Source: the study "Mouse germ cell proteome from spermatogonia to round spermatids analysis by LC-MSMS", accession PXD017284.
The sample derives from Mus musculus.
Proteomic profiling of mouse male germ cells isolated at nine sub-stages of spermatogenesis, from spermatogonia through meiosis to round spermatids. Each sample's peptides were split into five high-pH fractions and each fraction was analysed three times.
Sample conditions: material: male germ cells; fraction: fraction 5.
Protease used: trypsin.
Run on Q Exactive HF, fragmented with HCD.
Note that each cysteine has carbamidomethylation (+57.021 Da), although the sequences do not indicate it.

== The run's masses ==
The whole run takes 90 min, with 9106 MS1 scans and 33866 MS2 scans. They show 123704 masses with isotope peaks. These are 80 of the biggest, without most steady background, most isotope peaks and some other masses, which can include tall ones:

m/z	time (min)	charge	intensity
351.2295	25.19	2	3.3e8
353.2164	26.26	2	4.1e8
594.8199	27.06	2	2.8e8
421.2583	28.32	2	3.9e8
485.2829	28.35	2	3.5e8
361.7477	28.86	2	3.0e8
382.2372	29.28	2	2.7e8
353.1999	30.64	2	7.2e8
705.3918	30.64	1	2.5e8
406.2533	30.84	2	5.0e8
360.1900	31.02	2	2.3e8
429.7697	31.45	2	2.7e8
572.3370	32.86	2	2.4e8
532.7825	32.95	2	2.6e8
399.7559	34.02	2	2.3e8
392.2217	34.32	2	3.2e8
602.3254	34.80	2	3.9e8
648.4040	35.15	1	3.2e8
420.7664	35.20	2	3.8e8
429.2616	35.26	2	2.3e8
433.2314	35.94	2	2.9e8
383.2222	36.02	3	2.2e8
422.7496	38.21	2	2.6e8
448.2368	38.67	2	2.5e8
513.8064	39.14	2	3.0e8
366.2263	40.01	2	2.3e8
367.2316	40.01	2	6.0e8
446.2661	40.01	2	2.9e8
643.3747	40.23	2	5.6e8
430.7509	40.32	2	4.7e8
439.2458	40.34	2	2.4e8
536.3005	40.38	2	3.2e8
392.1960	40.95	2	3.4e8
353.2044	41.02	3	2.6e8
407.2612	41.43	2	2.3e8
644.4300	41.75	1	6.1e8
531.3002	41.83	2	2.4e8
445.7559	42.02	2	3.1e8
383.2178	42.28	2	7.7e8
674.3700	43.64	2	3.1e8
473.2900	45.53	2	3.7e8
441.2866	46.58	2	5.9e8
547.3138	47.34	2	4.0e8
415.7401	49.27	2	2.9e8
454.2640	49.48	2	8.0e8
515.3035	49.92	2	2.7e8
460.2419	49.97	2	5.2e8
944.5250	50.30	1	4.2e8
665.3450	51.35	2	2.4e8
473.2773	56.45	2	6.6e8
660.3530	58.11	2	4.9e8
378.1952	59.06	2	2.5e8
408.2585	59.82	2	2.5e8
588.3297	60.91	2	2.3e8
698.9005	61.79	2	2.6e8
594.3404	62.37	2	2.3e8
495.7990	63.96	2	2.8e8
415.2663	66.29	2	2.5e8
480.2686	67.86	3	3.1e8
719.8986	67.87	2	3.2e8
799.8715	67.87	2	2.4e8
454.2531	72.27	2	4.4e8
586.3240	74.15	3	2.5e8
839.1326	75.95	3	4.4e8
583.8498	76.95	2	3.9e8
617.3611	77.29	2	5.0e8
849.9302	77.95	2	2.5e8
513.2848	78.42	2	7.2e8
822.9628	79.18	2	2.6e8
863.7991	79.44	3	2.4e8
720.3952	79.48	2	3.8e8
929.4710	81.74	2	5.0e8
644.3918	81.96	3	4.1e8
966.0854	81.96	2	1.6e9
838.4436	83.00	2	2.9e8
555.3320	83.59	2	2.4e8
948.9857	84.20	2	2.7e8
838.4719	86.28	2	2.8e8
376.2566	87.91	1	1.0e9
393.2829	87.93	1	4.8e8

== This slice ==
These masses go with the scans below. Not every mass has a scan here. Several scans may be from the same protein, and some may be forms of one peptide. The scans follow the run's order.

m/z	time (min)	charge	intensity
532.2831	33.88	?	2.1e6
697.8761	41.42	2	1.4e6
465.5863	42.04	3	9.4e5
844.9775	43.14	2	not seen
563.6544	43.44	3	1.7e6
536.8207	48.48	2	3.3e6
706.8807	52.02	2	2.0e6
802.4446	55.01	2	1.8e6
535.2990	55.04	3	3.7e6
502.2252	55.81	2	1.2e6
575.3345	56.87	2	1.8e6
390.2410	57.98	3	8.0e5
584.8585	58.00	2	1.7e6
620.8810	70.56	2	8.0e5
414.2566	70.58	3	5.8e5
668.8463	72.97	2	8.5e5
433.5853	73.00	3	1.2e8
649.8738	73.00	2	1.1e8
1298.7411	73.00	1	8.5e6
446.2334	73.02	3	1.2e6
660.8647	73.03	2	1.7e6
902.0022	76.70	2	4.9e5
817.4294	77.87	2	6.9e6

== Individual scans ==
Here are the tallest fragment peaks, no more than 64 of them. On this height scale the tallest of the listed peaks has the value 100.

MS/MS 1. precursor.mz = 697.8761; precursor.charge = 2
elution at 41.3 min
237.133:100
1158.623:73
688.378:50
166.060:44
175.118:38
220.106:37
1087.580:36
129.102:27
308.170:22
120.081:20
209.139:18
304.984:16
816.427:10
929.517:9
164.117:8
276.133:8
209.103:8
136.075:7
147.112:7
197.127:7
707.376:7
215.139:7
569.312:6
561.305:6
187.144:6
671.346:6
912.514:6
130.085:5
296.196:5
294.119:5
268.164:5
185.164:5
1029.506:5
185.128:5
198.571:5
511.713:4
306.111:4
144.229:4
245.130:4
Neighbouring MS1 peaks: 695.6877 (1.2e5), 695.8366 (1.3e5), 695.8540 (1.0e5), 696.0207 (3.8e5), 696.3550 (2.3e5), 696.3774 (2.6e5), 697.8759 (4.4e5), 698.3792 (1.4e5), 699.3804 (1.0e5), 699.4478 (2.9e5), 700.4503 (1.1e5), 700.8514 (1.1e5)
Peaks accounted for:
ion	m/z
y1	175.118
y6	688.378
y7	816.427
y8	929.517
y10	1087.580
y11	1158.623
b2	237.133
b3	308.170
b7	707.376
y6-NH3	671.346
b6-H2O	561.305
a2	209.139
int(TL-CO)	187.144
int(TL-H2O)	197.127
int(HA)	209.103
int(TL)	215.139
imm(F)	120.081
Rank 1: VHAGTLQPPFTAR
How sure: high
Other possibilities: n/a

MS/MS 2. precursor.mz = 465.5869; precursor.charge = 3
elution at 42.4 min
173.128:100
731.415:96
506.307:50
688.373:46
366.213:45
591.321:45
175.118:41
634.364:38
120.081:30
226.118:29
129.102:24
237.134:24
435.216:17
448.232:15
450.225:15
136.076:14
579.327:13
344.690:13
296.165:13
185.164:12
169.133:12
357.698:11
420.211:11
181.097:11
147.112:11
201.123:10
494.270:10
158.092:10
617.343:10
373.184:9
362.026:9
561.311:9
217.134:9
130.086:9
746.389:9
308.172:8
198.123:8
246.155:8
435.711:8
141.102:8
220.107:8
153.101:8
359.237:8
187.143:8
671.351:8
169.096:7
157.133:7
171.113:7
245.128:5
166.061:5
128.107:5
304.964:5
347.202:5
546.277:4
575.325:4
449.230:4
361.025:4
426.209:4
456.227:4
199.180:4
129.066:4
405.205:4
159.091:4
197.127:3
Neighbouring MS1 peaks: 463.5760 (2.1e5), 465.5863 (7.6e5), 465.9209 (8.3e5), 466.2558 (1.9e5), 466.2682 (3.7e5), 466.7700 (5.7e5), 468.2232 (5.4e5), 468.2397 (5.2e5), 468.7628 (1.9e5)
Same neutral mass as scan 1, at another charge. Shared peaks include that scan's b2, b3, y1 and y6.
Peaks accounted for:
ion	m/z
y1	175.118
y2	246.155
y3	347.202
y4	494.270
y5	591.321
y5++	296.165
y6	688.373
y6++	344.690
b2	237.134
b3	308.172
b6	579.327
y1-NH3	158.092
y6-NH3	671.351
b5-H2O	448.232
b6-H2O	561.311
imm(F)	120.081
Rank 1: VHAGTLQPPFTAR
How sure: high
Other possibilities: n/a

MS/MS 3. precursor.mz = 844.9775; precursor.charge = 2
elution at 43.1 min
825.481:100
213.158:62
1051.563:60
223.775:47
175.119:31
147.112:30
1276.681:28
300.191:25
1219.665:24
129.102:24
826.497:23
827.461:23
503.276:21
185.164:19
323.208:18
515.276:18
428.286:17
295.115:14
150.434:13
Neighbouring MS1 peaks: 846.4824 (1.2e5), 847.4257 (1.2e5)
Peaks accounted for:
ion	m/z
y1	147.112
y5	503.276
y8	825.481
y10	1051.563
y12	1219.665
y13	1276.681
b2	213.158
b3	300.191
y1-H2O	129.102
a2	185.164
int(PPK)	323.208
Rank 1: VLSLGPAPEPPKPATSK
How sure: high
Other possibilities: n/a

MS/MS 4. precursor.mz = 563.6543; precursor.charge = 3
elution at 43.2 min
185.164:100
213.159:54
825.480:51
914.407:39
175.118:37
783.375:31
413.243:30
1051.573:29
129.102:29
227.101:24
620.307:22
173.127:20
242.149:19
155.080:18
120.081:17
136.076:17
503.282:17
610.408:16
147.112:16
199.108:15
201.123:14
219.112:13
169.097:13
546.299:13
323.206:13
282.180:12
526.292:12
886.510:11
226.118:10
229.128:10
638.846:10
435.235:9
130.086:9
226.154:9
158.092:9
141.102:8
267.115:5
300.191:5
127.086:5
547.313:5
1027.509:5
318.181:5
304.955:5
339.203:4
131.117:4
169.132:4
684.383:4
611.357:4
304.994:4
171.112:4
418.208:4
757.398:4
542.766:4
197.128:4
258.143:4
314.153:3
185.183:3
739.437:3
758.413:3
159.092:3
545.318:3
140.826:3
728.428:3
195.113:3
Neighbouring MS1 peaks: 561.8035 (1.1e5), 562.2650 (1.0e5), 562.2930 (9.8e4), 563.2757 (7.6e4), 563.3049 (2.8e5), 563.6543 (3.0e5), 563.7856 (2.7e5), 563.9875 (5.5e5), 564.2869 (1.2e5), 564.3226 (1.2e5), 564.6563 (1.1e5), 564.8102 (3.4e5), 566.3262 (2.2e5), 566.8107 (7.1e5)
Same neutral mass as scan 3, in a different charge state and at about the same time. Recurring here: that scan's b2, b3, y1, y5, y8 and y10.
Peaks accounted for:
ion	m/z
y1	147.112
y5	503.282
y7	728.428
y8	825.480
y8++	413.243
y10	1051.573
y10++	526.292
y13++	638.846
b2	213.159
b3	300.191
y1-H2O	129.102
y1-NH3	130.086
y3-H2O++	159.092
b3-H2O	282.180
a2	185.164
int(GPA)	226.118
int(SLG)	258.143
int(PPK)	323.206
int(LGPA)	339.203
Rank 1: VLSLGPAPEPPKPATSK
How sure: high
Other possibilities: n/a

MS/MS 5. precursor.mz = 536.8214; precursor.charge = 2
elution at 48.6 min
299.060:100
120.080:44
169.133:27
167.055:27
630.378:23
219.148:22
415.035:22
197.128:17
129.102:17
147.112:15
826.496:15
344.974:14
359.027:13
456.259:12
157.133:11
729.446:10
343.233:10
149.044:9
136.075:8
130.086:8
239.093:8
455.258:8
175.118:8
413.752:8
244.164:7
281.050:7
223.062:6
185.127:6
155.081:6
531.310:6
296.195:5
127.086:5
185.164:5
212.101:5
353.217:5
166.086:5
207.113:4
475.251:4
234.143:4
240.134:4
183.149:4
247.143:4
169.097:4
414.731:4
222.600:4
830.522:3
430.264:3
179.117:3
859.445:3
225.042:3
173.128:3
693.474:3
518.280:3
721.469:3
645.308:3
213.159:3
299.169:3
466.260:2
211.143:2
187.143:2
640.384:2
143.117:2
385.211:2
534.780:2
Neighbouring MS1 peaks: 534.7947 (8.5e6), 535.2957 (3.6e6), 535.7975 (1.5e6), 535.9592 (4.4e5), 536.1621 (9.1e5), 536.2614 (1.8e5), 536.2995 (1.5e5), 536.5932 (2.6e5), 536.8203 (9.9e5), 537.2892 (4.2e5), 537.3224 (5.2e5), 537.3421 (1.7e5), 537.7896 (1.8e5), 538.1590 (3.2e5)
Peaks accounted for:
ion	m/z
y1	147.112
y3	343.233
y4	430.264
y5	531.310
y6	630.378
y7	729.446
y8	826.496
y8++	413.752
b2	247.143
y1-H2O	129.102
y1-NH3	130.086
a2	219.148
int(VPV)	296.195
imm(F)	120.080
Rank 1: FVPVVTSPVK
How sure: high
Other possibilities: n/a

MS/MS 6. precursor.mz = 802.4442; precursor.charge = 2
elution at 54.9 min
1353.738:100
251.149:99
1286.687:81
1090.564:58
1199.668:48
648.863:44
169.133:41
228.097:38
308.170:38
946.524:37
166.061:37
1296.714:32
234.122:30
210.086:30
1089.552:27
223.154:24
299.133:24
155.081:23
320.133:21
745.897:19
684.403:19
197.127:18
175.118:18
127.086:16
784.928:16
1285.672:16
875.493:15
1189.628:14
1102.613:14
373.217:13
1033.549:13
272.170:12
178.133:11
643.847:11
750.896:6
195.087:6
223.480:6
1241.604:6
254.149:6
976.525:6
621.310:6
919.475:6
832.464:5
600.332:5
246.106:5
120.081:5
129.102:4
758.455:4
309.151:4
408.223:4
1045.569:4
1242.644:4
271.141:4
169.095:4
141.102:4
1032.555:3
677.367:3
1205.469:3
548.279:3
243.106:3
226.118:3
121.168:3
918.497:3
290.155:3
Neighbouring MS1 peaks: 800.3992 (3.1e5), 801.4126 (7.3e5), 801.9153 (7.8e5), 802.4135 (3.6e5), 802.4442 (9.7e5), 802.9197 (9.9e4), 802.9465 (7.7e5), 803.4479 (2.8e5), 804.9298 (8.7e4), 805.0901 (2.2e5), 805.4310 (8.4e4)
Peaks accounted for:
ion	m/z
y1	175.118
y8	875.493
y9	946.524
y11	1102.613
y12	1199.668
y12++	600.332
y13	1296.714
y13++	648.863
y14	1353.738
y14++	677.367
y15++	745.897
b2	251.149
b3	308.170
b3-H2O	290.155
a2	223.154
int(GP-CO)	127.086
int(GP)	155.081
int(HG)	195.087
int(SAS-H2O)	228.097
int(SAS)	246.106
int(PGV)	254.149
int(GPPG)	309.151
Rank 1: LHGPPGVASASQLLTR
How sure: high
Other possibilities: n/a

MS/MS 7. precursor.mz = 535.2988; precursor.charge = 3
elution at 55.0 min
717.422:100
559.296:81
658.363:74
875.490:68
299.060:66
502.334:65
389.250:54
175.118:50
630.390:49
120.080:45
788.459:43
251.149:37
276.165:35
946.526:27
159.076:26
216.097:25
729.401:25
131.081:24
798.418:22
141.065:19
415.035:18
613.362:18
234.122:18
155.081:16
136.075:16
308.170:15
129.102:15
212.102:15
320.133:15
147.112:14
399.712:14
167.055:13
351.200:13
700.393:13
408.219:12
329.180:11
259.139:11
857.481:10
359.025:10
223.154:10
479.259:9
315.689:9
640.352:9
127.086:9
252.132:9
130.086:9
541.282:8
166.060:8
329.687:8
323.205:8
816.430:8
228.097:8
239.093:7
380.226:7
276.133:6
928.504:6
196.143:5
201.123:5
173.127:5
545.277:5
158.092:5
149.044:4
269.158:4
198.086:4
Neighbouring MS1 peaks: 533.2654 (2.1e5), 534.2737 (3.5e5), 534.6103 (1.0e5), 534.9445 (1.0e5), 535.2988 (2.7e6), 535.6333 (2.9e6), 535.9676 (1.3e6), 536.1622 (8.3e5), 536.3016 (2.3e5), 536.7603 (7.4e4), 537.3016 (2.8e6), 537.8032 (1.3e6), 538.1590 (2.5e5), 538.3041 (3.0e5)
Same neutral mass as scan 6, in a different charge state and at about the same time. Recurring here: scan 6's b2, b3, y1, y8 and y9.
Peaks accounted for:
ion	m/z
y1	175.118
y2	276.165
y3	389.250
y4	502.334
y5	630.390
y6	717.422
y7	788.459
y8	875.490
y9	946.526
b2	251.149
b3	308.170
b6	559.296
b7	658.363
b7++	329.687
b8	729.401
b9	816.430
y1-NH3	158.092
y2-NH3	259.139
y5-NH3	613.362
y6-NH3	700.393
y8-H2O	857.481
b6-H2O	541.282
b7-H2O	640.352
b9-H2O	798.418
b9-H2O++	399.712
a2	223.154
int(GP-CO)	127.086
int(AS-CO)	131.081
int(AS-H2O)	141.065
int(GP)	155.081
int(AS)	159.076
int(SQ-H2O)	198.086
int(SQ)	216.097
int(GPP)	252.132
int(SQL)	329.180
int(PPGV)	351.200
Rank 1: LHGPPGVASASQLLTR
How sure: high
Other possibilities: n/a

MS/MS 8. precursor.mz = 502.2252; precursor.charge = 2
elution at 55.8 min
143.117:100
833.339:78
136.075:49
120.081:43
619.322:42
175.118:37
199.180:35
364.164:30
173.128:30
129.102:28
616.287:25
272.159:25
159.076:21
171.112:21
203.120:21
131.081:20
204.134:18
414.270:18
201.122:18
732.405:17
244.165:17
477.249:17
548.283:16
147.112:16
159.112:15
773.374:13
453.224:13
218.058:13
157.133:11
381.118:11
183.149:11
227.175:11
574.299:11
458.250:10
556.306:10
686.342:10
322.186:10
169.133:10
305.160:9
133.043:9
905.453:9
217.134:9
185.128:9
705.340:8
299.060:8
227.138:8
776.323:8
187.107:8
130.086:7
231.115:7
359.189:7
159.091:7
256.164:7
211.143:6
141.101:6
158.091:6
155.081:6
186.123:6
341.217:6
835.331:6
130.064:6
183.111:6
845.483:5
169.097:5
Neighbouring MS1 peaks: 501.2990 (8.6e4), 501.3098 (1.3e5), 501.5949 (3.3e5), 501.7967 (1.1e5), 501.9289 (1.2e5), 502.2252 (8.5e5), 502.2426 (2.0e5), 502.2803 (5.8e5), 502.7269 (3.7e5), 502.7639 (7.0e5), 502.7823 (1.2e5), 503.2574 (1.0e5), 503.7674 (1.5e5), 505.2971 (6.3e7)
Peaks accounted for:
ion	m/z
y1	175.118
y2	322.186
y3	453.224
y4	616.287
y5	776.323
y6	833.339
b2	171.112
y1-NH3	158.091
y2-NH3	305.160
a2	143.117
int(GCY)	381.118
imm(F)	120.081
imm(C(cam))	133.043
imm(Y)	136.075
Rank 1: GIGCYMFR
How sure: high
Other possibilities: n/a
Looks chimeric with: VSLMCPLGK [z=2] - y1 147.112, b2 187.107, y2 204.134, y4 414.270, y5 574.299, y6 705.340, y8 905.453

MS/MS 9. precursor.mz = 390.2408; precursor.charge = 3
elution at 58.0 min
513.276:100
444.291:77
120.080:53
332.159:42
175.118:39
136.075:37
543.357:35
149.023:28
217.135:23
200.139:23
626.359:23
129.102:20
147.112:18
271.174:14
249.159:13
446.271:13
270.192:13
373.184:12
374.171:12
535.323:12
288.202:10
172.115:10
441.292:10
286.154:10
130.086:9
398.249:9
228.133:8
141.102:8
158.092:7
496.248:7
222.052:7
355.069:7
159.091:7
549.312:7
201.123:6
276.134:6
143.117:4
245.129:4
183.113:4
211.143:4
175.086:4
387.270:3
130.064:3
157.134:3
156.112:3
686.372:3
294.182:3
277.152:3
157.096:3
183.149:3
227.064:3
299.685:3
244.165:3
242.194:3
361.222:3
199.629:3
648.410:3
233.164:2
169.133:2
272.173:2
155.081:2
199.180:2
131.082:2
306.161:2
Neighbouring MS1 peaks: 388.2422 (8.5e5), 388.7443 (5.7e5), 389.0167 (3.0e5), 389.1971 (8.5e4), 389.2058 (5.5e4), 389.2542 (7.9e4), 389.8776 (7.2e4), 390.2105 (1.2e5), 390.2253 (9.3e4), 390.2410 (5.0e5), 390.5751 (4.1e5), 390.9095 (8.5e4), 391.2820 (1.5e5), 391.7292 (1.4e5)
Peaks accounted for:
ion	m/z
y1	175.118
y2	288.202
y3	387.270
y4	444.291
y5	543.357
b2	270.192
b3	398.249
b3++	199.629
b4	513.276
b5	626.359
y1-NH3	158.092
y2-NH3	271.174
b4-NH3	496.248
a2	242.194
int(VG-CO)	129.102
int(VG)	157.096
Rank 1: RIQDIVGVLR
How sure: high
Other possibilities: n/a

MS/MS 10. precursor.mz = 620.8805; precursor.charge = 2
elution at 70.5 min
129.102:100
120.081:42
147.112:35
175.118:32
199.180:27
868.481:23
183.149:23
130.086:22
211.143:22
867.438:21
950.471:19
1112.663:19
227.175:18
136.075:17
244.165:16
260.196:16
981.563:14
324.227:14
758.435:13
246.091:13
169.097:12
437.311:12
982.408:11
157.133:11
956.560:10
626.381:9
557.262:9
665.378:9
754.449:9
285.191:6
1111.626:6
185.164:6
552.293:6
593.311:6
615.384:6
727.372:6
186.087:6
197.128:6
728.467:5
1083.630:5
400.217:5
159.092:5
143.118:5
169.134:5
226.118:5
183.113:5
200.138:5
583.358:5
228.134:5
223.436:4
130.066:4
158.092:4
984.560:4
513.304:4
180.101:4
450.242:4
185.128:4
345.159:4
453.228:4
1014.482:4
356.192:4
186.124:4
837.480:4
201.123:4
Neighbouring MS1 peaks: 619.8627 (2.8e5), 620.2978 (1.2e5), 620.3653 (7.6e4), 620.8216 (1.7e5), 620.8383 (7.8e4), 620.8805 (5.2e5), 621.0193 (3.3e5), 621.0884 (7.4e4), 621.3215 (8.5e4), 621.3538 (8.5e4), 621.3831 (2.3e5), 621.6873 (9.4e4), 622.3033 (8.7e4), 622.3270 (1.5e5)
Peaks accounted for:
ion	m/z
y1	147.112
y2	260.196
y5	615.384
y6	728.467
y8	956.560
y10	1112.663
b2	186.124
b3	285.191
b4	400.217
b5	513.304
b6	626.381
b7	754.449
b8	868.481
b9	981.563
y1-H2O	129.102
y1-NH3	130.086
b2-NH3	169.097
int(LQN)	356.192
Rank 1: KGVDLLQNLIK
How sure: high
Other possibilities: n/a
Looks chimeric with: LLM[+15.9949]SDIVFMR [z=2] - y1 175.118, b2 227.175, y3 453.228, y4 552.293, y5 665.378, y7 867.438

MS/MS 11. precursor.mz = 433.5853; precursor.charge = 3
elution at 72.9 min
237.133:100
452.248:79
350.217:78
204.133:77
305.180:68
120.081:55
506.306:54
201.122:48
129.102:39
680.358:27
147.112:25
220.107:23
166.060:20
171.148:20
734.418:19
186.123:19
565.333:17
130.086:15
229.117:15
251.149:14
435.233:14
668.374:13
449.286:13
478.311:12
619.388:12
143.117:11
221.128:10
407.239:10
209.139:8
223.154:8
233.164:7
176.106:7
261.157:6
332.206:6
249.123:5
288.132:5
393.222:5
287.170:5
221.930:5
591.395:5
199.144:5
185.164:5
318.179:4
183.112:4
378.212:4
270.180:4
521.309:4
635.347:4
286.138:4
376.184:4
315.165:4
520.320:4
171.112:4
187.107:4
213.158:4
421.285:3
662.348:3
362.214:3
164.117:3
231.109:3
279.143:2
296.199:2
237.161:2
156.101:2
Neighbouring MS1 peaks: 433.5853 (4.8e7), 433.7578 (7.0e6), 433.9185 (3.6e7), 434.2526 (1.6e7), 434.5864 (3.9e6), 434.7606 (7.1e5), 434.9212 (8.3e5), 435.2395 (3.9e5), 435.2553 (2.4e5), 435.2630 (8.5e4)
Peaks accounted for:
ion	m/z
y1	147.112
y2	204.133
y3	305.180
y4	452.248
y5	565.333
y6	680.358
b2	237.133
b3	350.217
b4	449.286
b5	506.306
b6	619.388
b7	734.418
y1-H2O	129.102
y1-NH3	130.086
y2-H2O	186.123
y2-NH3	187.107
y3-H2O	287.170
y6-H2O	662.348
b3-H2O	332.206
a2	209.139
a5	478.311
a6	591.395
int(GI-CO)	143.117
int(GI)	171.112
int(LV-CO)	185.164
int(ID-CO)	201.122
int(LV)	213.158
int(FT-CO)	221.128
int(HL-CO)	223.154
int(ID)	229.117
int(IF-CO)	233.164
int(FT)	249.123
int(HL)	251.149
int(IF)	261.157
int(LVG)	270.180
int(GID)	286.138
int(DIF)	376.184
int(HLVG)	407.239
imm(F)	120.081
Rank 1: VHLVGIDIFTGK
How sure: high
Other possibilities: n/a

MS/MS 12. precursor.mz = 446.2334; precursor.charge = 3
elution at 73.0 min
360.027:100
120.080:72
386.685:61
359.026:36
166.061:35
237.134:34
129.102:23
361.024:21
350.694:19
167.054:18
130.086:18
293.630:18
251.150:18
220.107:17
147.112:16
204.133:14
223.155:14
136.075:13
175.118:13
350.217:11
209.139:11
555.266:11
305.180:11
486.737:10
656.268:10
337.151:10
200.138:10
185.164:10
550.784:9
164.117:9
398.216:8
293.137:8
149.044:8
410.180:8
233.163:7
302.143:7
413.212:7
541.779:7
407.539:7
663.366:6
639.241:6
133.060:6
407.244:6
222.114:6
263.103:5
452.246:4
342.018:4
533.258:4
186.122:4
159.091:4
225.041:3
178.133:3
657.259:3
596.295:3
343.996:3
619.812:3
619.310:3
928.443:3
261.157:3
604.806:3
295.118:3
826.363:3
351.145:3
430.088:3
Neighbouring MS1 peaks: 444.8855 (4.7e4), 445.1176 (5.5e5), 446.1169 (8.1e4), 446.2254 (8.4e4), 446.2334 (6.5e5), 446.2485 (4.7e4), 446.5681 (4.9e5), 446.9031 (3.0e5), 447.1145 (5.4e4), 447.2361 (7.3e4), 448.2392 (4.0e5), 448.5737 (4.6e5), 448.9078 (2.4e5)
Relative to scan 11, the neutral mass is about 37.94 Da heavier. Recurring here: that scan's b2, b3, y1, y2, y3 and y4.
Peaks accounted for:
ion	m/z
y1	147.112
y2	204.133
y3	305.180
y4	452.246
y10++	550.784
y11++	619.310
y11+++	413.212
b2	237.134
b3	350.217
b7++	386.685
y1-H2O	129.102
y1-NH3	130.086
y2-H2O	186.122
y6-NH3++	351.145
y10-H2O++	541.779
a2	209.139
imm(F)	120.080
y11++ iso1	619.812
Rank 1: VHLVGIDIFTGK and a calcium ion in place of two protons (+37.947 Da), position not fixed by the fragments
How sure: fairly high
Other possibilities: n/a

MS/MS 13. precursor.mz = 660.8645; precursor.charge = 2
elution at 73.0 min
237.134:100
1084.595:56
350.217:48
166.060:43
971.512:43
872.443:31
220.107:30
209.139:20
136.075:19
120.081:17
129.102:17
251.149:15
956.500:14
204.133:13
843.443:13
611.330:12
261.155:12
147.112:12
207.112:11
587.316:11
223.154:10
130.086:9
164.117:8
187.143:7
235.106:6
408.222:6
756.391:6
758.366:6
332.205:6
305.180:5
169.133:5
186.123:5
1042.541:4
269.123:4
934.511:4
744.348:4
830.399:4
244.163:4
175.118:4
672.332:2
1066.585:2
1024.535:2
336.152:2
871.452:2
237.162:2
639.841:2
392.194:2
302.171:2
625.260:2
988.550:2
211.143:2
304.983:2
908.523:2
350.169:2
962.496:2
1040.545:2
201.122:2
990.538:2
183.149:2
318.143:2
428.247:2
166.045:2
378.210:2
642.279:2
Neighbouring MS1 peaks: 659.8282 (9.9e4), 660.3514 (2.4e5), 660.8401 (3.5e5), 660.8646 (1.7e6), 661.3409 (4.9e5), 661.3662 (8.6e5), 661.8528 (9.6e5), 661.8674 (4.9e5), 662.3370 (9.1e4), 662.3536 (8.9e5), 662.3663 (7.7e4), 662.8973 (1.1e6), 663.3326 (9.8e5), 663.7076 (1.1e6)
Against scan 11, this peptide measures about 21.98 Da heavier. Recurring here: scan 11's b2, b3, y1, y2 and y3. Moved by the same mass: that scan's b7 to 756.391.
Peaks accounted for:
ion	m/z
y1	147.112
y2	204.133
y3	305.180
y8	872.443
y9	971.512
y10	1084.595
y11++	611.330
b2	237.134
b3	350.217
b7	756.391
y1-H2O	129.102
y1-NH3	130.086
y2-H2O	186.123
y10-H2O	1066.585
b3-H2O	332.205
a2	209.139
int(HL-CO)	223.154
int(HL)	251.149
imm(F)	120.081
Rank 1: VHLVGIDIFTGK with a sodium ion in place of a proton (+21.982 Da) (unlocalised)
How sure: fairly high
Other possibilities: n/a

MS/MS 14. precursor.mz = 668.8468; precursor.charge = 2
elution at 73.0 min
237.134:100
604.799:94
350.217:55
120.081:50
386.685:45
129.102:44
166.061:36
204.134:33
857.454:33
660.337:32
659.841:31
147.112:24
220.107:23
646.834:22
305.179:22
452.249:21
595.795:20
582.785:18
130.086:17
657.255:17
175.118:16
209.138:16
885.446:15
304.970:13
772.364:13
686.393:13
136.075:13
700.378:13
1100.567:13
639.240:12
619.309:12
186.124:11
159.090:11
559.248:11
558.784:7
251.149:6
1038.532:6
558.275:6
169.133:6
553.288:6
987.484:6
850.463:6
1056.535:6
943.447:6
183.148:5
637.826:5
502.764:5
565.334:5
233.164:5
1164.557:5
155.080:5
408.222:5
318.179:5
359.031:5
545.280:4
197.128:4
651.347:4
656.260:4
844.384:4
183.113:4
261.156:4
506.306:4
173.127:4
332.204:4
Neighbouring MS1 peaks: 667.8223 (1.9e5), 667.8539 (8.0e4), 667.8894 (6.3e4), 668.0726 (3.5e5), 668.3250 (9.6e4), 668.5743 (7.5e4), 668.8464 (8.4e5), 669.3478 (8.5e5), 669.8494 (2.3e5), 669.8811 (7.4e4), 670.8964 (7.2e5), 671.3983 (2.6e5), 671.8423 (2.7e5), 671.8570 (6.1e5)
Same neutral mass as scan 12, in a different charge state and at about the same time. Recurring here: that scan's b2, b3, b7++, y1, y2, y3, y4 and y11++.
Peaks accounted for:
ion	m/z
y1	147.112
y2	204.134
y3	305.179
y4	452.249
y5	565.334
y9	987.484
y10	1100.567
y11++	619.309
b2	237.134
b3	350.217
b5	506.306
b7	772.364
b7++	386.685
b8	885.446
b11++	595.795
y1-H2O	129.102
y1-NH3	130.086
y2-H2O	186.124
b3-H2O	332.204
b10-H2O++	558.275
a2	209.138
a8	857.454
prec-H2O++	659.841
prec-NH3++	660.337
int(HL)	251.149
imm(F)	120.081
Rank 1: VHLVGIDIFTGK and a calcium ion in place of two protons (+37.947 Da), position not fixed by the fragments
How sure: fairly high
Other possibilities: n/a

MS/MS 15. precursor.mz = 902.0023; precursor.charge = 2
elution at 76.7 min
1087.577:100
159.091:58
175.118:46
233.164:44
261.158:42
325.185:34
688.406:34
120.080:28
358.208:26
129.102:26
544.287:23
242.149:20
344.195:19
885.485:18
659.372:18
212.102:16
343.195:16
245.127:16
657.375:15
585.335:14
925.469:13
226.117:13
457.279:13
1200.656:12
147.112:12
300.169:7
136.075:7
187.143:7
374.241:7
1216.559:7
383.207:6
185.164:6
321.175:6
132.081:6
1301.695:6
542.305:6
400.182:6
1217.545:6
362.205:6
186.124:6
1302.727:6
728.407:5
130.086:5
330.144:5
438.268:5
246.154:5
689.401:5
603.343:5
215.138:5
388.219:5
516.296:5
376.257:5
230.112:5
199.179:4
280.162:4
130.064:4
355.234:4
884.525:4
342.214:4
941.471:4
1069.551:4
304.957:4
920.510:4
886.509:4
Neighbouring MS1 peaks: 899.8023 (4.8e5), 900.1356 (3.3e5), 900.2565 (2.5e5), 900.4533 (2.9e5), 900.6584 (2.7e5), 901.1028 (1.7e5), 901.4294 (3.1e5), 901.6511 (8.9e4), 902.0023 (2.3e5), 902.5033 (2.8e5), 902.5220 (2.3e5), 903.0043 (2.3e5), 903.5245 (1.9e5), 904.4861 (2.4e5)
Peaks accounted for:
ion	m/z
y1	147.112
y6	688.406
y10	1087.577
y10++	544.287
y11	1200.656
y12	1301.695
b2	261.158
b3	374.241
b5	603.343
y1-H2O	129.102
y1-NH3	130.086
y8-H2O	885.485
y10-H2O	1069.551
b5-H2O	585.335
a2	233.164
int(TI-CO)	187.143
int(QT-H2O)	212.102
int(TI)	215.138
int(QP)	226.117
int(QT)	230.112
int(LQ)	242.149
int(LQT-H2O)	325.185
int(PMT)	330.144
int(LQT)	343.195
int(ILQ)	355.234
int(PSSQ)	400.182
imm(F)	120.080
Rank 1: FILQTIPSSQPMTVLK
How sure: fairly high
Other possibilities: n/a

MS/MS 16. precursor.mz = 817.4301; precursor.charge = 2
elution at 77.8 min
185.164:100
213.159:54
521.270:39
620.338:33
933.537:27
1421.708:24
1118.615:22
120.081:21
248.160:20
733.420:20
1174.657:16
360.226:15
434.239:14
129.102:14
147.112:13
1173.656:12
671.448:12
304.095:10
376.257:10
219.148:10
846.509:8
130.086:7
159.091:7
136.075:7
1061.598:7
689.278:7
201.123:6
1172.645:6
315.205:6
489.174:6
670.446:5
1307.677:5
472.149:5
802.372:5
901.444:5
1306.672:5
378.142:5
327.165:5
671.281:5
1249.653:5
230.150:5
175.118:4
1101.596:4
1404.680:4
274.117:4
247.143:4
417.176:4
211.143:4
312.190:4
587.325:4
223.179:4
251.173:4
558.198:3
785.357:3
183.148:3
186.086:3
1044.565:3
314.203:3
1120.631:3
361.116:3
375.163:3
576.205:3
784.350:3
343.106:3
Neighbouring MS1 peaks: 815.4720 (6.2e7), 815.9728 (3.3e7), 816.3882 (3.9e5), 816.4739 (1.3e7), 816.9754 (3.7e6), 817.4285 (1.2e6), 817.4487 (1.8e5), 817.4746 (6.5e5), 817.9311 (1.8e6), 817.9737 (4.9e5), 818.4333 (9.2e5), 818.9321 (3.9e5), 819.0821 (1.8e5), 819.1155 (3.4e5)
Peaks accounted for:
ion	m/z
y1	147.112
y2	248.160
y3	434.239
y4	521.270
y5	620.338
y6	733.420
y7	846.509
y8	933.537
y9	1061.598
y10	1118.615
y11	1249.653
y12	1306.672
y13	1421.708
b2	213.159
b9	901.444
y1-H2O	129.102
y1-NH3	130.086
y2-H2O	230.150
y9-NH3	1044.565
y10-NH3	1101.596
y13-NH3	1404.680
a2	185.164
int(GQ)	186.086
int(SL)	201.123
int(SW)	274.117
int(N[+0.9840]GM)	304.095
int(SLI)	314.203
int(N[+0.9840]GMG)	361.116
int(SWT)	375.163
imm(W)	159.091
y12 iso1	1307.677
Rank 1: LVN[+0.9840]GMGQSLIVSWTK
How sure: high
Other possibilities: n/a

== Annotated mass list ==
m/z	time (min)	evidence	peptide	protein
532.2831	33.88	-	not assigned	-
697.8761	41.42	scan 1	VHAGTLQPPFTAR	Ints5
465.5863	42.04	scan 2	VHAGTLQPPFTAR	Ints5
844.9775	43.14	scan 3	VLSLGPAPEPPKPATSK	Kmt2b
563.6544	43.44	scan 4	VLSLGPAPEPPKPATSK	Kmt2b
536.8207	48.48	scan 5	FVPVVTSPVK	Kmt2b
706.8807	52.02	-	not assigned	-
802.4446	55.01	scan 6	LHGPPGVASASQLLTR	Ints5
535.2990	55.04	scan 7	LHGPPGVASASQLLTR	Ints5
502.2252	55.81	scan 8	GIGCYMFR	Kmt2b (or a close relative)
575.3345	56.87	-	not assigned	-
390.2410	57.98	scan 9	RIQDIVGVLR	Nop2
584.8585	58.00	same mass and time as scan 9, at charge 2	RIQDIVGVLR	Nop2
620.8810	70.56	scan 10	KGVDLLQNLIK	Asap1 (or a close relative)
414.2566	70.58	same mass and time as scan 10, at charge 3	KGVDLLQNLIK	Asap1 (or a close relative)
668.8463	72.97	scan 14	VHLVGIDIFTGK with a calcium ion in place of two protons (+37.947 Da) (unlocalised)	Eif5a (or a close relative)
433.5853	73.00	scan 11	VHLVGIDIFTGK	Eif5a (or a close relative)
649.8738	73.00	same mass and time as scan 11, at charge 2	VHLVGIDIFTGK	Eif5a (or a close relative)
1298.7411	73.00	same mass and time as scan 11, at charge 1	VHLVGIDIFTGK	Eif5a (or a close relative)
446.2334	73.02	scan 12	VHLVGIDIFTGK, carrying a calcium ion in place of two protons (+37.947 Da) at an undetermined site	Eif5a (or a close relative)
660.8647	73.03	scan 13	VHLVGIDIFTGK and a sodium ion in place of a proton (+21.982 Da), position not fixed by the fragments	Eif5a (or a close relative)
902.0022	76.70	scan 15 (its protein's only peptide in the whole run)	FILQTIPSSQPMTVLK	Elf1 (rests on one peptide)
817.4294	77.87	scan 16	LVN[+0.9840]GMGQSLIVSWTK	Xpot

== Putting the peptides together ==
- Scans 1, 2, 6 and 7: 2 peptides of Integrator complex subunit 5 (Ints5, Q8CHT3). These scans cover residues 560-572 and 660-675 of its 1018 residues.
- Scans 3, 4, 5 and 8: 3 peptides of Histone-lysine N-methyltransferase 2B (Kmt2b, O08550). These scans cover residues 714-723, 2170-2186 and 2623-2630 of its 2713 residues. 1 of the peptides could also come from a close relative.